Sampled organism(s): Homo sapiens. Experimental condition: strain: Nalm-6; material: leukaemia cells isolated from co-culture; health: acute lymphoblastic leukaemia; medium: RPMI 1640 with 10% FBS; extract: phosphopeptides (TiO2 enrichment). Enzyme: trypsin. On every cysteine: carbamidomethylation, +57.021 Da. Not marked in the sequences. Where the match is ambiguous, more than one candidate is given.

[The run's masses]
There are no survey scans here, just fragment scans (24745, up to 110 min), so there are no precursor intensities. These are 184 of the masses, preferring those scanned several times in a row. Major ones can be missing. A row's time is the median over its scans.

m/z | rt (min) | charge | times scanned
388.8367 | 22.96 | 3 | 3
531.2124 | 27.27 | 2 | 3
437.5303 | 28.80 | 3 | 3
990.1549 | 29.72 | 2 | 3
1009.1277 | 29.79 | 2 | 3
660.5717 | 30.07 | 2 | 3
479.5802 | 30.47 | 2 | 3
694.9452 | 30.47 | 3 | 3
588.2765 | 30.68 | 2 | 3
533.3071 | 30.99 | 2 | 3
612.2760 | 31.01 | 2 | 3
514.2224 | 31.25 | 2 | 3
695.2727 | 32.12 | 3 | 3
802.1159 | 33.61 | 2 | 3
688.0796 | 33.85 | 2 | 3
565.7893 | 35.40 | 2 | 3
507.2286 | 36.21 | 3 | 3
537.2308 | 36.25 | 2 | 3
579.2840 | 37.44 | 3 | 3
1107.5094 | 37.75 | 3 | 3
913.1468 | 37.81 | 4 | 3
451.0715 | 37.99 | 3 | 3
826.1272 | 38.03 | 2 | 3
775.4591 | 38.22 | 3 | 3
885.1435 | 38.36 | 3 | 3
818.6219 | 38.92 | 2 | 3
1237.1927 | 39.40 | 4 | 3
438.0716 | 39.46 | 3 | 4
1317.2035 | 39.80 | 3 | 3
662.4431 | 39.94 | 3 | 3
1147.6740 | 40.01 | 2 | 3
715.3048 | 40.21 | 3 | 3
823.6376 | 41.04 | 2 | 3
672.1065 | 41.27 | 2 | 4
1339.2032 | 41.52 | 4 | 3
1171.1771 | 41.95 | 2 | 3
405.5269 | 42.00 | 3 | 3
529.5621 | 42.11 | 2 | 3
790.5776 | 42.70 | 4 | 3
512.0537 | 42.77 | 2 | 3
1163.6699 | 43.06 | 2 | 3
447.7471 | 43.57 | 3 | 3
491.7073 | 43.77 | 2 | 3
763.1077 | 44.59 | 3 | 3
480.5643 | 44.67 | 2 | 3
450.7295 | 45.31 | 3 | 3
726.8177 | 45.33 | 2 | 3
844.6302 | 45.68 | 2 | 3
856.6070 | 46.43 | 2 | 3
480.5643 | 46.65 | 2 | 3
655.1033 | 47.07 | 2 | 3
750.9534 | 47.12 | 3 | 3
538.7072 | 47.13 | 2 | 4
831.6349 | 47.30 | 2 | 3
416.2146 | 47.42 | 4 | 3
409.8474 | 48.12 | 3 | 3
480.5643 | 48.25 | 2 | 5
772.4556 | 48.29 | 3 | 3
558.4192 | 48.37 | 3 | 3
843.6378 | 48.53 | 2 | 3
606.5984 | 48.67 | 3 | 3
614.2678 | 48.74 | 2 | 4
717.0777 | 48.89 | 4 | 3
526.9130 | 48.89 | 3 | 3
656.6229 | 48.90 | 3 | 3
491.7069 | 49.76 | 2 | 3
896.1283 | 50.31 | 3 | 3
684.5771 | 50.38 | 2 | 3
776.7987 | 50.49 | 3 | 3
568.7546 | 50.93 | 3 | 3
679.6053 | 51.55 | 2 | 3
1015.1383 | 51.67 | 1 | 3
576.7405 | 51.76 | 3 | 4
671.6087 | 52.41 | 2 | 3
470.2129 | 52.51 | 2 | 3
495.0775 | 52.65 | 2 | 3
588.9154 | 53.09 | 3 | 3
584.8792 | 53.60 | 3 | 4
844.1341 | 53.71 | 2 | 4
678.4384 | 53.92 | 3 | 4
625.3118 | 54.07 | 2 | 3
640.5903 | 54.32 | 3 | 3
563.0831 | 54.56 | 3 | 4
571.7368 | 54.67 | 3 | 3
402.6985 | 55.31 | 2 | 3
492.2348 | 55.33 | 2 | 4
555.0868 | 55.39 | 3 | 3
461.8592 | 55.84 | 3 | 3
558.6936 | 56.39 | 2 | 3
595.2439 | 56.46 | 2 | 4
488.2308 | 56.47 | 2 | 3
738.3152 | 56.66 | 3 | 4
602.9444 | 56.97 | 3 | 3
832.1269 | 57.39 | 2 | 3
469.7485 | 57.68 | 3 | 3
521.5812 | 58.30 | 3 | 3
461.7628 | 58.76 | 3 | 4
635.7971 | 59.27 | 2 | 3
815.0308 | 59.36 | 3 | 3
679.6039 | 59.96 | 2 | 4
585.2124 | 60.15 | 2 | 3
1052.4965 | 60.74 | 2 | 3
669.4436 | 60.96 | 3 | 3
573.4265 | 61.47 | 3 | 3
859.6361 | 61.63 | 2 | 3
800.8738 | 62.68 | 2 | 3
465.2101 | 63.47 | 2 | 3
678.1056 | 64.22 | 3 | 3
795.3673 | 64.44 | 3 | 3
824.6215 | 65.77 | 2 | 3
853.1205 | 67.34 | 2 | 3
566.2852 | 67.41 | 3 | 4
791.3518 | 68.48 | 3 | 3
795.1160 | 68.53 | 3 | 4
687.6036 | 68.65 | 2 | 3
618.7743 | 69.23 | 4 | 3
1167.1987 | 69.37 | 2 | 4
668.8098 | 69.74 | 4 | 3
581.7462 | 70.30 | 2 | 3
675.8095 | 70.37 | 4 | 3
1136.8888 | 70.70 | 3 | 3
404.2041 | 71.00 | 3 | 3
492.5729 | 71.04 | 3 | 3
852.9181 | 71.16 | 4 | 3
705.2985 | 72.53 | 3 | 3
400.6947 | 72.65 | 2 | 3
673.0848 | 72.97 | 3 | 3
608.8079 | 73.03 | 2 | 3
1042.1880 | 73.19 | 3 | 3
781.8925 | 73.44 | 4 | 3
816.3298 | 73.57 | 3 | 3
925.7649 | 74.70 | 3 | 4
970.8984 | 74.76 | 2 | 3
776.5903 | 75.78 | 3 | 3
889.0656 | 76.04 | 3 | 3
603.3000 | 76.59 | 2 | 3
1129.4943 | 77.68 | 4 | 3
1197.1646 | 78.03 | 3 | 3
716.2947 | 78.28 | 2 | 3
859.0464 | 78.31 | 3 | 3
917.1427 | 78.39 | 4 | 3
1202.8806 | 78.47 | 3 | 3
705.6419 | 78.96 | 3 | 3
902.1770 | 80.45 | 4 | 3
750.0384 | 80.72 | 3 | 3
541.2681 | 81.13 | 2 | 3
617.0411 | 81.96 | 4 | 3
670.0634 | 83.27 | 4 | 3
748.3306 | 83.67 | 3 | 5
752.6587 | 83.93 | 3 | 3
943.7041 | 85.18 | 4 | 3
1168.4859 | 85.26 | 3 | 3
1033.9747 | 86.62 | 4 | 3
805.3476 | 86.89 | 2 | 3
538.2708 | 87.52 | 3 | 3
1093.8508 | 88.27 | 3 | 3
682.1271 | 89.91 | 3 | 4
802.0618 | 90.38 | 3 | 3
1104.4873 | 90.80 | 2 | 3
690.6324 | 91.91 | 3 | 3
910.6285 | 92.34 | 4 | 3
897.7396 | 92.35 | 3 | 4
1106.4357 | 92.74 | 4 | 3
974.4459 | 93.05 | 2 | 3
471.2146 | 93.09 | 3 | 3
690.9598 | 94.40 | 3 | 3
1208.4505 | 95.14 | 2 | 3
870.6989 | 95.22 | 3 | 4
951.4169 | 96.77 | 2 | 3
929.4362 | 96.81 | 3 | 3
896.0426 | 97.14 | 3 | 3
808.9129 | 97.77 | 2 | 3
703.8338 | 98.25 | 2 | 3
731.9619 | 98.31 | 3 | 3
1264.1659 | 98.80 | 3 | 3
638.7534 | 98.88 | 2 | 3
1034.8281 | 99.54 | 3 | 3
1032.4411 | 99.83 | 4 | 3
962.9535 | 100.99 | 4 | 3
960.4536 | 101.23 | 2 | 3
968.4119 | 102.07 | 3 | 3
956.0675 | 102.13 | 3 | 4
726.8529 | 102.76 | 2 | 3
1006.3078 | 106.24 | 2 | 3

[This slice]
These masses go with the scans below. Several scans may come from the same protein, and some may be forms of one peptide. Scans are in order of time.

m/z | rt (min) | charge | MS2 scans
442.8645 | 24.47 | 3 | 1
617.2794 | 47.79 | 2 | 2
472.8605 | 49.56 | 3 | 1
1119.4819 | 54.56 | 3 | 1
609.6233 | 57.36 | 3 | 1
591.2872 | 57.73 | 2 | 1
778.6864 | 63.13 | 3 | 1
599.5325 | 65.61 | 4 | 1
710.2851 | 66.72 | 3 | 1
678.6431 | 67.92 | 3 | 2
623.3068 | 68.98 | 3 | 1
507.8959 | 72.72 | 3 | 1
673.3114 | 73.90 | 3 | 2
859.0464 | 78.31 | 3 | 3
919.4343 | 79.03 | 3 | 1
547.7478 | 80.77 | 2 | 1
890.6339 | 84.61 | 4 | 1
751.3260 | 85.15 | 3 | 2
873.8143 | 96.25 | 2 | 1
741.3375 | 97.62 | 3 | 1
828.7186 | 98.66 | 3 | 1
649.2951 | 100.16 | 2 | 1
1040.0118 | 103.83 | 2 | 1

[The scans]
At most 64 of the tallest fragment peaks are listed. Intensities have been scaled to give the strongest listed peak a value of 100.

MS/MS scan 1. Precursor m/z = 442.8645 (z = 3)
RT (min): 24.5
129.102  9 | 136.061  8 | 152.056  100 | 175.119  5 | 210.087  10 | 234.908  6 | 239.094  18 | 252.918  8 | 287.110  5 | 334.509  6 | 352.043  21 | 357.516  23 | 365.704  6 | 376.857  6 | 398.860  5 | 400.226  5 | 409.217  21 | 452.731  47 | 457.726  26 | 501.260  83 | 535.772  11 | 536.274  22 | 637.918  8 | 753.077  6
Labelled peaks: y9++ = 501.26, y8++ = 452.73, y7++ = 409.22, y10-H3PO4++ = 535.77, y6++ = 365.70, y9+++ = 334.51, y3 = 400.23, y1 = 175.12
Top candidate: GTS[+79.9663]PSSSSRPQR (probable, 95%)
From: Nuclear pore complex protein Nup93 (NUP93, Q8N1F7)

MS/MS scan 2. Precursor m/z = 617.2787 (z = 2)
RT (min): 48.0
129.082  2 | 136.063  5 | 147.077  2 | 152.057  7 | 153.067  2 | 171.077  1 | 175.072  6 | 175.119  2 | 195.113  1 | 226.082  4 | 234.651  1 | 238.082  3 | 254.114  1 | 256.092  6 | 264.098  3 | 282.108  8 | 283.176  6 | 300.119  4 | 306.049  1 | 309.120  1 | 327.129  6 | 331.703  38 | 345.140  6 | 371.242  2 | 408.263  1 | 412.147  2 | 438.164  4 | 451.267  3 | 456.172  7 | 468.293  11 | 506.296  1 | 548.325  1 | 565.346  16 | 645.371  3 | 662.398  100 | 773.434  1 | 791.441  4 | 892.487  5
Labelled peaks: y6 = 662.40, y6++ = 331.70, y5 = 565.35, y4 = 468.29, b2 = 175.07, y5++ = 283.18, b4-H3PO4 = 345.14, y8 = 892.49, y7 = 791.44, y6-NH3 = 645.37, y4-NH3 = 451.27, y3 = 371.24, a2 = 147.08, y1 = 175.12, y5-NH3 = 548.33, y7-H2O = 773.43, PP internal = 195.11
Top candidate: SSS[+79.9663]TEPPPPVR (probable, 90%) / S[+79.9663]SSTEPPPPVR (outside chance, 5%)
Positional isomers that this scan does not fully resolve.
From: Cleavage and polyadenylation specificity factor subunit 7 (CPSF7, Q8N684)

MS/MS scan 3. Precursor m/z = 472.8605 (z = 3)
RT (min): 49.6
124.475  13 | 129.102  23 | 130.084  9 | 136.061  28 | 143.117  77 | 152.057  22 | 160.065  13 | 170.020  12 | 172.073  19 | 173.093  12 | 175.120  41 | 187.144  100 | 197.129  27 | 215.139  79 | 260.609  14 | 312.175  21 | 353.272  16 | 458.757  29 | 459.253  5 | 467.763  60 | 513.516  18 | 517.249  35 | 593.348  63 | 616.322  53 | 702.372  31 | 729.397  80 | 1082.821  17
Labelled peaks: no ion series assigned
Top candidate: unidentified

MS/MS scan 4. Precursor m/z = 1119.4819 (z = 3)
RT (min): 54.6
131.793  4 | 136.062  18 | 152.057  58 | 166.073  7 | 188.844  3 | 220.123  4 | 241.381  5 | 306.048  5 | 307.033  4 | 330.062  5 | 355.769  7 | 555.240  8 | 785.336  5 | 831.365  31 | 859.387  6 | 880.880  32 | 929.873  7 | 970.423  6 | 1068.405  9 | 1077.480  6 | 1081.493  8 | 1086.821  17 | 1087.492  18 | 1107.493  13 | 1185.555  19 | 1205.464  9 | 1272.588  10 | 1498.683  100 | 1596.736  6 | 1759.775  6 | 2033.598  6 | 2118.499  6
Labelled peaks: y14 = 1498.68, b15-H3PO4++ = 831.37, y11 = 1185.56, precursor-H3PO4+++ = 1086.82, b10-H3PO4 = 1107.49, y12 = 1272.59, b9 = 1068.41, b10 = 1205.46, PAQEE internal = 555.24, b9-H3PO4 = 970.42, y8 = 859.39
Top candidate: RSS[+79.9663]EEVDGQHPAQEEVPESPQTSGPEAENR (uncertain, 45%) / RS[+79.9663]SEEVDGQHPAQEEVPESPQTSGPEAENR (uncertain, 45%)
Positional isomers that this scan does not fully resolve.
From: CapZ-interacting protein (RCSD1, Q6JBY9)

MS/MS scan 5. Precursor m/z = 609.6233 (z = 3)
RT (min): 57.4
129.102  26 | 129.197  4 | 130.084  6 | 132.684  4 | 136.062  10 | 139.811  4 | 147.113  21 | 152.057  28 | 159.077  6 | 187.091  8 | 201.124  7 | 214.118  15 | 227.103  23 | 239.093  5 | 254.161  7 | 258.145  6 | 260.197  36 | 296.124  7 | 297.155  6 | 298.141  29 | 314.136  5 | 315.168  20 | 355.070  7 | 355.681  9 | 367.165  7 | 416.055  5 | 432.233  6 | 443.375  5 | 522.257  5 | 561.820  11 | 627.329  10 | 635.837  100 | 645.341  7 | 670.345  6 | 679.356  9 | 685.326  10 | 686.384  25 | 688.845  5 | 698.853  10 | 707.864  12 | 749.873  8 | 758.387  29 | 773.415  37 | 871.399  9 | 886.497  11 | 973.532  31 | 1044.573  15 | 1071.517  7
Labelled peaks: y13-H3PO4++ = 635.84, y8-H3PO4 = 773.42, y2 = 260.20, y10-H3PO4 = 973.53, PEA internal = 298.14, y16-H3PO4++ = 758.39, y1-H2O = 129.10, y7-H3PO4 = 686.38, PE internal = 227.10, y1 = 147.11, b4 = 315.17, y11-H3PO4 = 1044.57, b3 = 214.12, y15-H3PO4++ = 707.86, y9-H3PO4 = 886.50, b8 = 685.33, y14-H3PO4++ = 679.36, y8 = 871.40, VT internal = 201.12, SPE-H2O internal = 296.12, y10 = 1071.52, GVT internal = 258.15, b4-H2O = 297.16, y1-NH3 = 130.08, TG internal = 159.08, SPE internal = 314.14
Top candidate: GGVTGSPEASISGS[+79.9663]KGDLK (probable, 95%)
From: Neuroblast differentiation-associated protein AHNAK (AHNAK, Q09666)

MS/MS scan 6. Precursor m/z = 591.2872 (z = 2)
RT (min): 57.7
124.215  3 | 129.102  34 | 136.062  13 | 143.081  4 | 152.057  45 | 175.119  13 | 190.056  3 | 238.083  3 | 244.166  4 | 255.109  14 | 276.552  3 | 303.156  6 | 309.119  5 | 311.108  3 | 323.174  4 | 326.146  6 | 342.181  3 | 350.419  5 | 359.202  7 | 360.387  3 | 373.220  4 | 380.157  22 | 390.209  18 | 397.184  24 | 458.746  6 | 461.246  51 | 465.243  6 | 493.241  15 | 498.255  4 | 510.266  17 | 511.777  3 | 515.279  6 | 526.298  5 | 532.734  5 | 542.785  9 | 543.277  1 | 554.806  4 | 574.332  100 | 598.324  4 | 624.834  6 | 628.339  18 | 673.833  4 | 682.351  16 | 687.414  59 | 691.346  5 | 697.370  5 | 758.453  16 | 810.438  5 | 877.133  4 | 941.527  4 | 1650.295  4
Labelled peaks: y5 = 574.33, y6 = 687.41, y4 = 461.25, b5-H3PO4 = 397.18, y3 = 390.21, b6-H3PO4 = 510.27, y7 = 758.45, y1 = 175.12, b4-H3PO4 = 326.15, b2 = 143.08
Top candidate: AAS[+79.9663]NAILASQR (secure, 99%)
From: E3 ubiquitin-protein ligase DTX1 (DTX1, Q86Y01)

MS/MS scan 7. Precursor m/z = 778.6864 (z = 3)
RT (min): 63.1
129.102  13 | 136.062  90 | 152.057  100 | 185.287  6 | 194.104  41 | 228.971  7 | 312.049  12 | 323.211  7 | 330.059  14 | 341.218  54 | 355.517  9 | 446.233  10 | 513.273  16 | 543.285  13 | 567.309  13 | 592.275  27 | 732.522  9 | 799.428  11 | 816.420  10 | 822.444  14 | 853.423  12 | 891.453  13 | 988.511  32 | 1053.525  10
Labelled peaks: y3 = 341.22, y10-H3PO4 = 988.51, y11++ = 592.28, y8 = 822.44, y9-H3PO4 = 891.45, y1-H2O = 129.10, y5 = 567.31, y11-H3PO4++ = 543.29, y9-H3PO4++ = 446.23, b8 = 816.42, b11-H3PO4 = 1053.53
Top candidate: YSKPTAPAPS[+79.9663]APPS[+79.9663]PSAPEPPK (favoured, 75%) / YSKPT[+79.9663]APAPSAPPS[+79.9663]PSAPEPPK (outside chance, 5%)
Positional isomers that this scan does not fully resolve.
From: Protein AF-17 (MLLT6, P55198), if the peptide is right

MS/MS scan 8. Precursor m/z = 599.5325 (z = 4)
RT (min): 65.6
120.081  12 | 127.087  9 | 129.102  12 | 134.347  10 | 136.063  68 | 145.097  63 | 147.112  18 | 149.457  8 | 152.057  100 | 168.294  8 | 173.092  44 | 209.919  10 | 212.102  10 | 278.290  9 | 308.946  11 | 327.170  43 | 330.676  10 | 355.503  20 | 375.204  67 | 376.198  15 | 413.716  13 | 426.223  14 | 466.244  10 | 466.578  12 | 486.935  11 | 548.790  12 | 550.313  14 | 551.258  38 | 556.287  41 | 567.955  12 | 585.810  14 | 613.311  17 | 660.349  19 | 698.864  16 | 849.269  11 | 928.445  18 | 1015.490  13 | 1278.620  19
Labelled peaks: y3 = 375.20, a2 = 145.10, b2 = 173.09, y12-H3PO4 = 1278.62, y1 = 147.11, y8 = 928.45, y5 = 613.31, y9 = 1015.49, y1-H2O = 129.10, b3-H2O = 212.10
Top candidate: ATGNDLRPPPPS[+79.9663]PSSDLTHPMK (probable, 85%)
From: Ubiquitin carboxyl-terminal hydrolase 36 (USP36, Q9P275)

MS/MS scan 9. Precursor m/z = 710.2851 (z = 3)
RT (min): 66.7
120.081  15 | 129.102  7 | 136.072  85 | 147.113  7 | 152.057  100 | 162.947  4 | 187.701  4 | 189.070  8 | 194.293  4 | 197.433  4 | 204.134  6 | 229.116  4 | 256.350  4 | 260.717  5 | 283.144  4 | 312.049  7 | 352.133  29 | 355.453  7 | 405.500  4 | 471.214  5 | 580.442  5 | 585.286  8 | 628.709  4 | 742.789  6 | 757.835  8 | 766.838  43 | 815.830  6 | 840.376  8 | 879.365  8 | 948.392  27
Labelled peaks: y14-H3PO4++ = 766.84, b3 = 352.13, y9-H3PO4 = 948.39, Imm-F = 120.08, y15-H3PO4++ = 840.38, PTEEK internal = 585.29, b2 = 189.07, y8 = 879.37, y1-H2O = 129.10, y1 = 147.11, y2 = 204.13, y14++ = 815.83
Top candidate: MGYFPTEEKS[+79.9663]ETDENSGK (uncertain, 45%) / MGYFPTEEKSETDENS[+79.9663]GK (outside chance, 20%) / MGYFPTEEKSET[+79.9663]DENSGK (outside chance, 15%)
Positional isomers that this scan does not fully resolve.
From: Claspin (CLSPN, Q9HAW4)

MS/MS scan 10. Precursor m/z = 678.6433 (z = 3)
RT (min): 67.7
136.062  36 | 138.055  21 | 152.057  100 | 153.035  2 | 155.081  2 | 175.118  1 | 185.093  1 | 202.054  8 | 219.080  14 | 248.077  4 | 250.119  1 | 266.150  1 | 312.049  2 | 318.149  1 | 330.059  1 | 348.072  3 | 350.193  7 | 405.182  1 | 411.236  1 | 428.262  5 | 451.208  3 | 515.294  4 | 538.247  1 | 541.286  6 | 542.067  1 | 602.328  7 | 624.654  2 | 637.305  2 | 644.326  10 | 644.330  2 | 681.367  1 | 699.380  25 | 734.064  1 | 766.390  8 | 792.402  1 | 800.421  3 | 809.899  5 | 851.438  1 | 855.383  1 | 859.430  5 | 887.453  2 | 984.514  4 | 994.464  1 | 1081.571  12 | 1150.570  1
Labelled peaks: y7 = 699.38, b2 = 219.08, y11 = 1081.57, y13-H3PO4++ = 644.33, y15-H3PO4++ = 766.39, y6 = 602.33, y7++ = 350.19, y11++ = 541.29, y16-H3PO4++ = 809.90, y4 = 428.26, y17-H3PO4++ = 859.43, y10 = 984.51, y5 = 515.29, y8 = 800.42, b2-CH4SO = 155.08, y9 = 887.45, b3 = 318.15, b8-H3PO4 = 855.38, y1 = 175.12, y4-NH3 = 411.24, y7-H2O = 681.37, b4 = 405.18
Top candidate: AM[+15.9949]VSPFHS[+79.9663]PPSTPSSPGVR (secure, 99%)
From: CapZ-interacting protein (RCSD1, Q6JBY9)

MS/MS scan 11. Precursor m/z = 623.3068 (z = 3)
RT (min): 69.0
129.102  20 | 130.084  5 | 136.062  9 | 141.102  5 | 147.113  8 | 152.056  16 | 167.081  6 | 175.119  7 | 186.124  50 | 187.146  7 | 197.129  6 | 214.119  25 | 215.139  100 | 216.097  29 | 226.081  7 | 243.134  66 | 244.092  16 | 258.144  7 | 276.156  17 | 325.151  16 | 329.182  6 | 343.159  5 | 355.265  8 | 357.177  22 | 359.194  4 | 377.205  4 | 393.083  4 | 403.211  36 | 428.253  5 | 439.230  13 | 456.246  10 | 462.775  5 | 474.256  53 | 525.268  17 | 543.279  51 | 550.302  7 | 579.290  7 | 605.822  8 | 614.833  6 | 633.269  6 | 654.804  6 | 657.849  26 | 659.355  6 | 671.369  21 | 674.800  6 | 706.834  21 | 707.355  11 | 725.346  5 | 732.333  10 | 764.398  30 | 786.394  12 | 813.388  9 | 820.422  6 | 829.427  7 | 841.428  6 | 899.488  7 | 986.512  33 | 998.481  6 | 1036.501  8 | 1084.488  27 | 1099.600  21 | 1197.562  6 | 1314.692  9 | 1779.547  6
Labelled peaks: a2 = 215.14, b2 = 243.13, y4 = 474.26, b5 = 543.28, NV-CO internal = 186.12, y9-H3PO4 = 986.51, y14-H3PO4++ = 764.40, SQ internal = 216.10, y9 = 1084.49, y12-H3PO4++ = 657.85, NV internal = 214.12, b3 = 357.18, y10-H3PO4 = 1099.60, y6-H3PO4 = 671.37, y12++ = 706.83, y1-H2O = 129.10, b5-H2O = 525.27, y2 = 276.16, EN internal = 244.09, ENV-H2O internal = 325.15, y7-H3PO4 = 786.39, b4 = 456.25, y12-H3PO4 = 1314.69, y14++ = 813.39, b11-NH3++ = 605.82, y1 = 147.11, y8-H3PO4 = 899.49, y10-H3PO4++ = 550.30, y2-H2O = 258.14, EN-H2O internal = 226.08, y10 = 1197.56, a3 = 329.18, y11-NH3++ = 654.80, a4 = 428.25, ENV internal = 343.16, y1-NH3 = 130.08, y3-H2O = 359.19, y3 = 377.21
Top candidate: LENVSQLSLDKS[+79.9663]PTEK (secure, 99%)
From: Poly(ADP-ribose) glycohydrolase (PARG, Q86W56)

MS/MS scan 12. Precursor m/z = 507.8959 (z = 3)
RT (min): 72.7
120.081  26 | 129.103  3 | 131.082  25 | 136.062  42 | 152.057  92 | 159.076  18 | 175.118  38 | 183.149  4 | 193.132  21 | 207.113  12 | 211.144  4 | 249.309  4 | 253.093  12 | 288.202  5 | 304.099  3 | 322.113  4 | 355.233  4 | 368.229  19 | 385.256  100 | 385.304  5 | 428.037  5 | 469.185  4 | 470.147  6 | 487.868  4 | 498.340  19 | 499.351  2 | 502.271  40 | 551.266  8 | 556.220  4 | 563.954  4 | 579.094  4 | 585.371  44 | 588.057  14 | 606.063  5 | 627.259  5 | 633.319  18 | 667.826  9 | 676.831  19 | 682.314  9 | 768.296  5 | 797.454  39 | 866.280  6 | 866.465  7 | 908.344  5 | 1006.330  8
Labelled peaks: y3 = 385.26, y5 = 585.37, y9-H3PO4++ = 502.27, y7 = 797.45, y1 = 175.12, Imm-F = 120.08, a2 = 131.08, y3++ = 193.13, y12-H3PO4++ = 676.83, y3-NH3 = 368.23, y4 = 498.34, b2 = 159.08, y11-H3PO4++ = 633.32, DH internal = 253.09, y11++ = 682.31, b9-H2O = 1006.33, y9++ = 551.27, y8-H3PO4 = 866.47, b6-H3PO4 = 627.26, y2 = 288.20, LP internal = 211.14, LP-CO internal = 183.15
Top candidate: ASFDHS[+79.9663]PDSLPLR (secure, 99%)
From: Lysine-specific histone demethylase 2 (KDM1B, Q8NB78)

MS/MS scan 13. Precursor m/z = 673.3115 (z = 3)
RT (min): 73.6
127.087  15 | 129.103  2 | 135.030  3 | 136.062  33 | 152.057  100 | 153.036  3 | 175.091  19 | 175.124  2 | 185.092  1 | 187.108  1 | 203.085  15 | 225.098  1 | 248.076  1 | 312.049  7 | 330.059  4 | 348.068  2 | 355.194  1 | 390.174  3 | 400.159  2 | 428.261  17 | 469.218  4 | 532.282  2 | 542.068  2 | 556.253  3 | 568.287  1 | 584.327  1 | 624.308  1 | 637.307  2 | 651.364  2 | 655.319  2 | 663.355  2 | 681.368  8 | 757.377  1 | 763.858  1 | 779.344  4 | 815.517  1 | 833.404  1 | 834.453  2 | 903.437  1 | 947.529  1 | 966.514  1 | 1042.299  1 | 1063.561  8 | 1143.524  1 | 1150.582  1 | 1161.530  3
Labelled peaks: a2 = 175.09, y4 = 428.26, b2 = 203.09, y11-H3PO4 = 1063.56, y7-H3PO4 = 681.37, y7 = 779.34, SPFH internal = 469.22, y7++ = 390.17, y11 = 1161.53, y11-H3PO4++ = 532.28, y12-H3PO4 = 1150.58, y11-H2O = 1143.52
Top candidate: AMVSPFHSPPSTPSS[+79.9663]PGVR (favoured, 75%) / AMVSPFHSPPSTPS[+79.9663]SPGVR (outside chance, 15%)
Positional isomers that this scan does not fully resolve.
From: CapZ-interacting protein (RCSD1, Q6JBY9)

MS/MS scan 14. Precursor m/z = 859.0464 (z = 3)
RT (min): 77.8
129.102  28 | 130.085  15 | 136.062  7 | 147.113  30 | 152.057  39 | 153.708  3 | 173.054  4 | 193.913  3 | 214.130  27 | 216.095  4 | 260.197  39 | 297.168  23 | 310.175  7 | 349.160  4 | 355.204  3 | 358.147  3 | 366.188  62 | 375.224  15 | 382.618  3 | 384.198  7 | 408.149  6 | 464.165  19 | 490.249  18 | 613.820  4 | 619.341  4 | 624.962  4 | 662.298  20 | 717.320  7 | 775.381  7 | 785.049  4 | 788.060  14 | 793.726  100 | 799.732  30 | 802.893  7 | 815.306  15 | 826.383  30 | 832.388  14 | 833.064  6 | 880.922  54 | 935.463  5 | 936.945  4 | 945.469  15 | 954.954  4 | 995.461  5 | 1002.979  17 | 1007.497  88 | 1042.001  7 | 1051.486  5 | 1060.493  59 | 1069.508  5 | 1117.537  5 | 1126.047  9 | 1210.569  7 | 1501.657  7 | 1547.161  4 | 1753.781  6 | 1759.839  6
Labelled peaks: y19++ = 1007.50, y17++ = 880.92, y2 = 260.20, y1 = 147.11, precursor-H3PO4+++ = 826.38, y1-H2O = 129.10, b2 = 214.13, b3-H3PO4 = 297.17, y6 = 662.30, b4-H3PO4 = 464.17, y4 = 490.25, y3 = 375.22, y1-NH3 = 130.09, b6 = 815.31, y16++ = 832.39, y7 = 775.38, y20-H3PO4++ = 1042.00, b6-H3PO4 = 717.32, y11 = 1210.57, b6++ = 408.15, b18-H3PO4++ = 936.95, GD internal = 173.05
Top candidate: RGT[+79.9663]S[+79.9663]PRPPEGGLGYSQLGDDDLK (secure, 99%)
From: Cyclin-dependent kinase 11A (CDK11A, Q9UQ88) (or a close relative)

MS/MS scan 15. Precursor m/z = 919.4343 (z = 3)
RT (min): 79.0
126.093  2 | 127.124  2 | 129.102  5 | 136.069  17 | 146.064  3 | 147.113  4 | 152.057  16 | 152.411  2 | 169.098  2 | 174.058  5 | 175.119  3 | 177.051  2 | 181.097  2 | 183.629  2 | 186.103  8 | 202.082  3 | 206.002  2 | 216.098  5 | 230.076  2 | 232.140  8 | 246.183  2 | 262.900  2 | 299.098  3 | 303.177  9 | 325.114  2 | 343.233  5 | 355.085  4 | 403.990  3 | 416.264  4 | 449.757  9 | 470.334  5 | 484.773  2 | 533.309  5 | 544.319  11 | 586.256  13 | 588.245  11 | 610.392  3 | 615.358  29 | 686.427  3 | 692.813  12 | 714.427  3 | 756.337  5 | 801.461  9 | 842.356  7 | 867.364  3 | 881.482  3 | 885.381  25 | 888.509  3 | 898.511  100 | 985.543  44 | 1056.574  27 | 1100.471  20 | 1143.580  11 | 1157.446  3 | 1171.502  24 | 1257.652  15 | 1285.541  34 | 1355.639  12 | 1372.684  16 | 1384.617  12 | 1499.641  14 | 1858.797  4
Labelled peaks: y9 = 898.51, y10 = 985.54, b11 = 1285.54, y6 = 615.36, y11 = 1056.57, b7 = 885.38, b10 = 1171.50, b9 = 1100.47, y14 = 1372.68, y13 = 1257.65, b13 = 1499.64, b10++ = 586.26, b12++ = 692.81, b12 = 1384.62, y14-NH3 = 1355.64, b4 = 588.25, y5 = 544.32, y3 = 303.18, y9++ = 449.76, y8 = 801.46, y2 = 232.14, b15-NH3++ = 842.36, b6 = 756.34, TN internal = 216.10, b1 = 174.06, b17 = 1858.80, y4 = 416.26, b7-H2O = 867.36, NS internal = 202.08, y7 = 714.43, a1 = 146.06, y9-NH3 = 881.48, y1 = 175.12, DN internal = 230.08, PA internal = 169.10
Top candidate: [+42.0106]-MEERPAETNANVDNSASPSVAQLAGR (secure, 99%)
From: CapZ-interacting protein (RCSD1, Q6JBY9)

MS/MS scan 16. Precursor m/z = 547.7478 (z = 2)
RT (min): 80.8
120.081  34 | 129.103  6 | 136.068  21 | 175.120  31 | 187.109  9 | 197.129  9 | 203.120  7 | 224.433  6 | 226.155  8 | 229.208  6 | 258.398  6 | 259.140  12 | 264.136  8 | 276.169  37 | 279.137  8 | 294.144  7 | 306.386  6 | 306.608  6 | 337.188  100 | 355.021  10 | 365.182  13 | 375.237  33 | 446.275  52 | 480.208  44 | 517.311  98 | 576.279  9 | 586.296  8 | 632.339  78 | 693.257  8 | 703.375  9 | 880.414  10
Labelled peaks: y5 = 517.31, y6 = 632.34, y4 = 446.28, b5-H3PO4 = 480.21, y2 = 276.17, y3 = 375.24, y1 = 175.12, b4-H3PO4 = 365.18, y2-NH3 = 259.14, a2 = 197.13, y7 = 703.38, b3-H3PO4 = 294.14
Top candidate: [-17.0265]-QLS[+79.9663]ADAAVTR (secure, 99%)
From: Protein phosphatase 1 regulatory subunit 29 (ELFN2, Q5R3F8)

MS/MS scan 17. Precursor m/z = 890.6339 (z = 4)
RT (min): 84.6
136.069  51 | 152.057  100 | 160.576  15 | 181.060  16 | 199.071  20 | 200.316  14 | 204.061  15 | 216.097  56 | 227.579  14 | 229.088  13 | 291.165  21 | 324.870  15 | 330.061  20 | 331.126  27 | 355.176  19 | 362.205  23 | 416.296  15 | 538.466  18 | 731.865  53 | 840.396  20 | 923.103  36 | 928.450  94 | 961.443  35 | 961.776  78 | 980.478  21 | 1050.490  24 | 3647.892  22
Labelled peaks: b2 = 216.10, y14++ = 731.87, b3 = 331.13, y4 = 362.21, y3 = 291.17, y23+++ = 840.40, b2-NH3 = 199.07
Top candidate: SQDSYPVS[+79.9663]PRPFSSPSMS[+79.9663]PSHGMNIHNLASGK (outside chance, 10%) / SQDSYPVSPRPFSS[+79.9663]PSMS[+79.9663]PSHGMNIHNLASGK (outside chance, 10%) / SQDSYPVS[+79.9663]PRPFSS[+79.9663]PSMSPSHGMNIHNLASGK (outside chance, 10%)
Positional isomers that this scan does not fully resolve.
From: Ran-binding protein 9 (RANBP9, Q96S59), if the peptide is right

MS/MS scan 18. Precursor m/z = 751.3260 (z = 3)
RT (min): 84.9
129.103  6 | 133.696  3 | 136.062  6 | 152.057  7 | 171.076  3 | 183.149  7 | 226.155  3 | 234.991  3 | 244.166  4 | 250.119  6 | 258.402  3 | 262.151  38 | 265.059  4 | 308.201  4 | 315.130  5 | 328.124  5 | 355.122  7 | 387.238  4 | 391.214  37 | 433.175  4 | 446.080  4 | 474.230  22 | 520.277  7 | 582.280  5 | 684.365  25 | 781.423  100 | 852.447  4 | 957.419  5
Labelled peaks: y7 = 781.42, y2 = 262.15, y7++ = 391.21, y6 = 684.37, y4 = 474.23, PPIPD internal = 520.28, b10-H3PO4 = 957.42, y8 = 852.45, b2 = 265.06
Top candidate: S[+79.9663]PT[+79.9663]PPSSAGLGSNSAPPIPDSR (uncertain, 50%) / S[+79.9663]PTPPSSAGLGS[+79.9663]NSAPPIPDSR (outside chance, 10%) / S[+79.9663]PTPPSSAGLGSNS[+79.9663]APPIPDSR (outside chance, 10%) / S[+79.9663]PTPPSS[+79.9663]AGLGSNSAPPIPDSR (outside chance, 10%)
Positional isomers that this scan does not fully resolve.
From: Calcium homeostasis endoplasmic reticulum protein (CHERP, Q8IWX8), if the peptide is right

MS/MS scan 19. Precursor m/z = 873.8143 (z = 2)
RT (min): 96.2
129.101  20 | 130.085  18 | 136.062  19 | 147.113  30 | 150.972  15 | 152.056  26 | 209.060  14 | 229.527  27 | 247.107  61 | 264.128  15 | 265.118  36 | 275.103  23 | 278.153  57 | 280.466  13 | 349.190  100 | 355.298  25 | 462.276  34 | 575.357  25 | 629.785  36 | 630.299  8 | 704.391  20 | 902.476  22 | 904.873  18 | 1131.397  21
Labelled peaks: y3 = 349.19, y2 = 278.15, a2 = 265.12, y4 = 462.28, y1 = 147.11, y5 = 575.36, b2-H2O = 275.10, y1-H2O = 129.10, y1-NH3 = 130.09
Top candidate: EYDS[+79.9663]GDT[+79.9663]DEIIAMK (probable, 95%)
From: Nucleolar protein 8 (NOL8, Q76FK4)

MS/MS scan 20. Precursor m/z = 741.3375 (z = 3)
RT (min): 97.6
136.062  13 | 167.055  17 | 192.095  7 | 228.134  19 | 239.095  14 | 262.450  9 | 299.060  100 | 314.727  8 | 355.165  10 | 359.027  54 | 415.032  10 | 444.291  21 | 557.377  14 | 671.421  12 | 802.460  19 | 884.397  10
Labelled peaks: y4 = 444.29, b2 = 228.13, y7 = 802.46, y5 = 557.38, y6 = 671.42
Top candidate: INLCIHS[+79.9663]EEEDMNLGLVR (probable, 90%)
From: Cyclin-F (CCNF, P41002)

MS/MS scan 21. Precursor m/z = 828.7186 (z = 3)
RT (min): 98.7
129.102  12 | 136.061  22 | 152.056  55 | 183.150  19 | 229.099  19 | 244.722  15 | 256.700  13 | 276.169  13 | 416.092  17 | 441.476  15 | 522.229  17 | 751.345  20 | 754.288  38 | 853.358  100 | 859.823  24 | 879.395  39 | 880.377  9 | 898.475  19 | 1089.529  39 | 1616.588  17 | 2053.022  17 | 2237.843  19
Labelled peaks: b7 = 853.36, y8 = 879.40, y10 = 1089.53, b6 = 754.29, y6 = 751.35, PM internal = 229.10, y4 = 522.23, b3 = 416.09, y1-H2O = 129.10
Top candidate: [-17.0265]-QHS[+79.9663]PIQVPMVAGSPLGATQTCNK (probable, 90%)
From: Protein BANP (BANP, Q8N9N5)

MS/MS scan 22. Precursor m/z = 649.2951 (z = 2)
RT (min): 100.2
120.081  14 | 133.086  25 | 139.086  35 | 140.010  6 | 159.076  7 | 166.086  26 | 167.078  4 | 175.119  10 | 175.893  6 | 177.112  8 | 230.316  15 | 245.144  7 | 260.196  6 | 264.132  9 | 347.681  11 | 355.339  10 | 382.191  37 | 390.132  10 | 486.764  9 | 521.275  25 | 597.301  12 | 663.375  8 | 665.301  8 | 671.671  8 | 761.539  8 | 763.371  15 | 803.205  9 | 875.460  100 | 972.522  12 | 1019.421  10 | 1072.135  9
Labelled peaks: y7 = 875.46, y1 = 166.09, y9-H3PO4++ = 521.28, Imm-F = 120.08, y8 = 972.52, PDRID internal = 597.30, b9 = 1019.42, y8++ = 486.76, y5 = 663.38, b2 = 159.08
Top candidate: ASS[+79.9663]PPDRIDIF (secure, 99%)
From: Arginine and glutamate-rich protein 1 (ARGLU1, Q9NWB6)

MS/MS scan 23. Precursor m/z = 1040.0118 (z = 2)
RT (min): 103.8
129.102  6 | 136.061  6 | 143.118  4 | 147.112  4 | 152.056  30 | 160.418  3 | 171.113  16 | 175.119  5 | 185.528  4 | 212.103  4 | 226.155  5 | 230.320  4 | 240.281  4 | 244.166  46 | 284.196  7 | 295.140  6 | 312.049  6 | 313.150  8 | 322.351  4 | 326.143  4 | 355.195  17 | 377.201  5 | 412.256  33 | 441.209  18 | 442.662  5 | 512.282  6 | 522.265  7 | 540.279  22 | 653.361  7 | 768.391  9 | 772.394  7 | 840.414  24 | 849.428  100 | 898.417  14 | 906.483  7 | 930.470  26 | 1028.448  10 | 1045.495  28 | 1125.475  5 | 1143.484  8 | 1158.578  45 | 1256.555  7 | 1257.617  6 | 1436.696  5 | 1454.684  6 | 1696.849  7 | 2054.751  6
Labelled peaks: y18-H3PO4++ = 849.43, y2 = 244.17, y12-H3PO4 = 1158.58, y4 = 412.26, y11-H3PO4 = 1045.50, y10-H3PO4 = 930.47, PGGTQV internal = 540.28, PGGTQ internal = 441.21, b2 = 171.11, y18++ = 898.42, y10 = 1028.45, y11 = 1143.48, PGGT internal = 313.15, b3 = 284.20, y8-H3PO4 = 772.39, y12 = 1256.56, y1-H2O = 129.10, y11-H2O = 1125.48, y2-H2O = 226.16, a2 = 143.12, y1 = 147.11, PGG internal = 212.10
Top candidate: GLLPGGTQVLDGTSGFS[+79.9663]PAPK (favoured, 80%) / GLLPGGTQVLDGTS[+79.9663]GFSPAPK (outside chance, 5%)
Positional isomers that this scan does not fully resolve.
From: Cyclin-L2 (CCNL2, Q96S94)

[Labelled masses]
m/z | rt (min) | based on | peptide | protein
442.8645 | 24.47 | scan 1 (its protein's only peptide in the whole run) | GTS[+79.9663]PSSSSRPQR | NUP93 (rests on one peptide)
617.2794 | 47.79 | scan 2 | SSS[+79.9663]TEPPPPVR (site uncertain) | CPSF7
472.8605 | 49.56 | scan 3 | unassigned | -
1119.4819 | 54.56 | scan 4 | RSS[+79.9663]EEVDGQHPAQEEVPESPQTSGPEAENR (site uncertain) | RCSD1
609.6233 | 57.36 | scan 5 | GGVTGSPEASISGS[+79.9663]KGDLK | AHNAK
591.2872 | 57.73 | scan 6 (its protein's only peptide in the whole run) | AAS[+79.9663]NAILASQR | DTX1 (rests on one peptide)
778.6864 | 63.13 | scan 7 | YSKPTAPAPS[+79.9663]APPS[+79.9663]PSAPEPPK (uncertain) | MLLT6, if the peptide is right
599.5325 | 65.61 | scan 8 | ATGNDLRPPPPS[+79.9663]PSSDLTHPMK | USP36
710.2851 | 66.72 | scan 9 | MGYFPTEEKS[+79.9663]ETDENSGK (site uncertain) | CLSPN
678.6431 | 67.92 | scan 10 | AM[+15.9949]VSPFHS[+79.9663]PPSTPSSPGVR | RCSD1
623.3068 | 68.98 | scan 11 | LENVSQLSLDKS[+79.9663]PTEK | PARG
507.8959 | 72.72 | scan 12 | ASFDHS[+79.9663]PDSLPLR | KDM1B
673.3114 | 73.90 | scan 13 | AMVSPFHSPPSTPSS[+79.9663]PGVR (site uncertain) | RCSD1
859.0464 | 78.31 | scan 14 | RGT[+79.9663]S[+79.9663]PRPPEGGLGYSQLGDDDLK | CDK11A (or a close relative)
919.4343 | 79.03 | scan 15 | [+42.0106]-MEERPAETNANVDNSASPSVAQLAGR | RCSD1
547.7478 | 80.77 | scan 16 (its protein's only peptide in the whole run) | [-17.0265]-QLS[+79.9663]ADAAVTR | ELFN2 (rests on one peptide)
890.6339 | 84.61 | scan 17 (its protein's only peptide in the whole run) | SQDSYPVS[+79.9663]PRPFSSPSMS[+79.9663]PSHGMNIHNLASGK (only a guess) | RANBP9, if the peptide is right (rests on one peptide)
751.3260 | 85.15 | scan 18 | S[+79.9663]PT[+79.9663]PPSSAGLGSNSAPPIPDSR (uncertain) | CHERP, if the peptide is right
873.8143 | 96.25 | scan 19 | EYDS[+79.9663]GDT[+79.9663]DEIIAMK | NOL8
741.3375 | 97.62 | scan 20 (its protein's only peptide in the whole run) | INLCIHS[+79.9663]EEEDMNLGLVR | CCNF (rests on one peptide)
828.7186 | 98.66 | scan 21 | [-17.0265]-QHS[+79.9663]PIQVPMVAGSPLGATQTCNK | BANP
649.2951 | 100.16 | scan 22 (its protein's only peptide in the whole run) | ASS[+79.9663]PPDRIDIF | ARGLU1 (rests on one peptide)
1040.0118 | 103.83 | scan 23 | GLLPGGTQVLDGTSGFS[+79.9663]PAPK (site uncertain) | CCNL2

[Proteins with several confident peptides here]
- Scans 4, 10, 13 and 15: 3 peptides of CapZ-interacting protein (RCSD1, Q6JBY9). These scans cover residues 1-26, 113-131 and 266-295 of its 416 residues.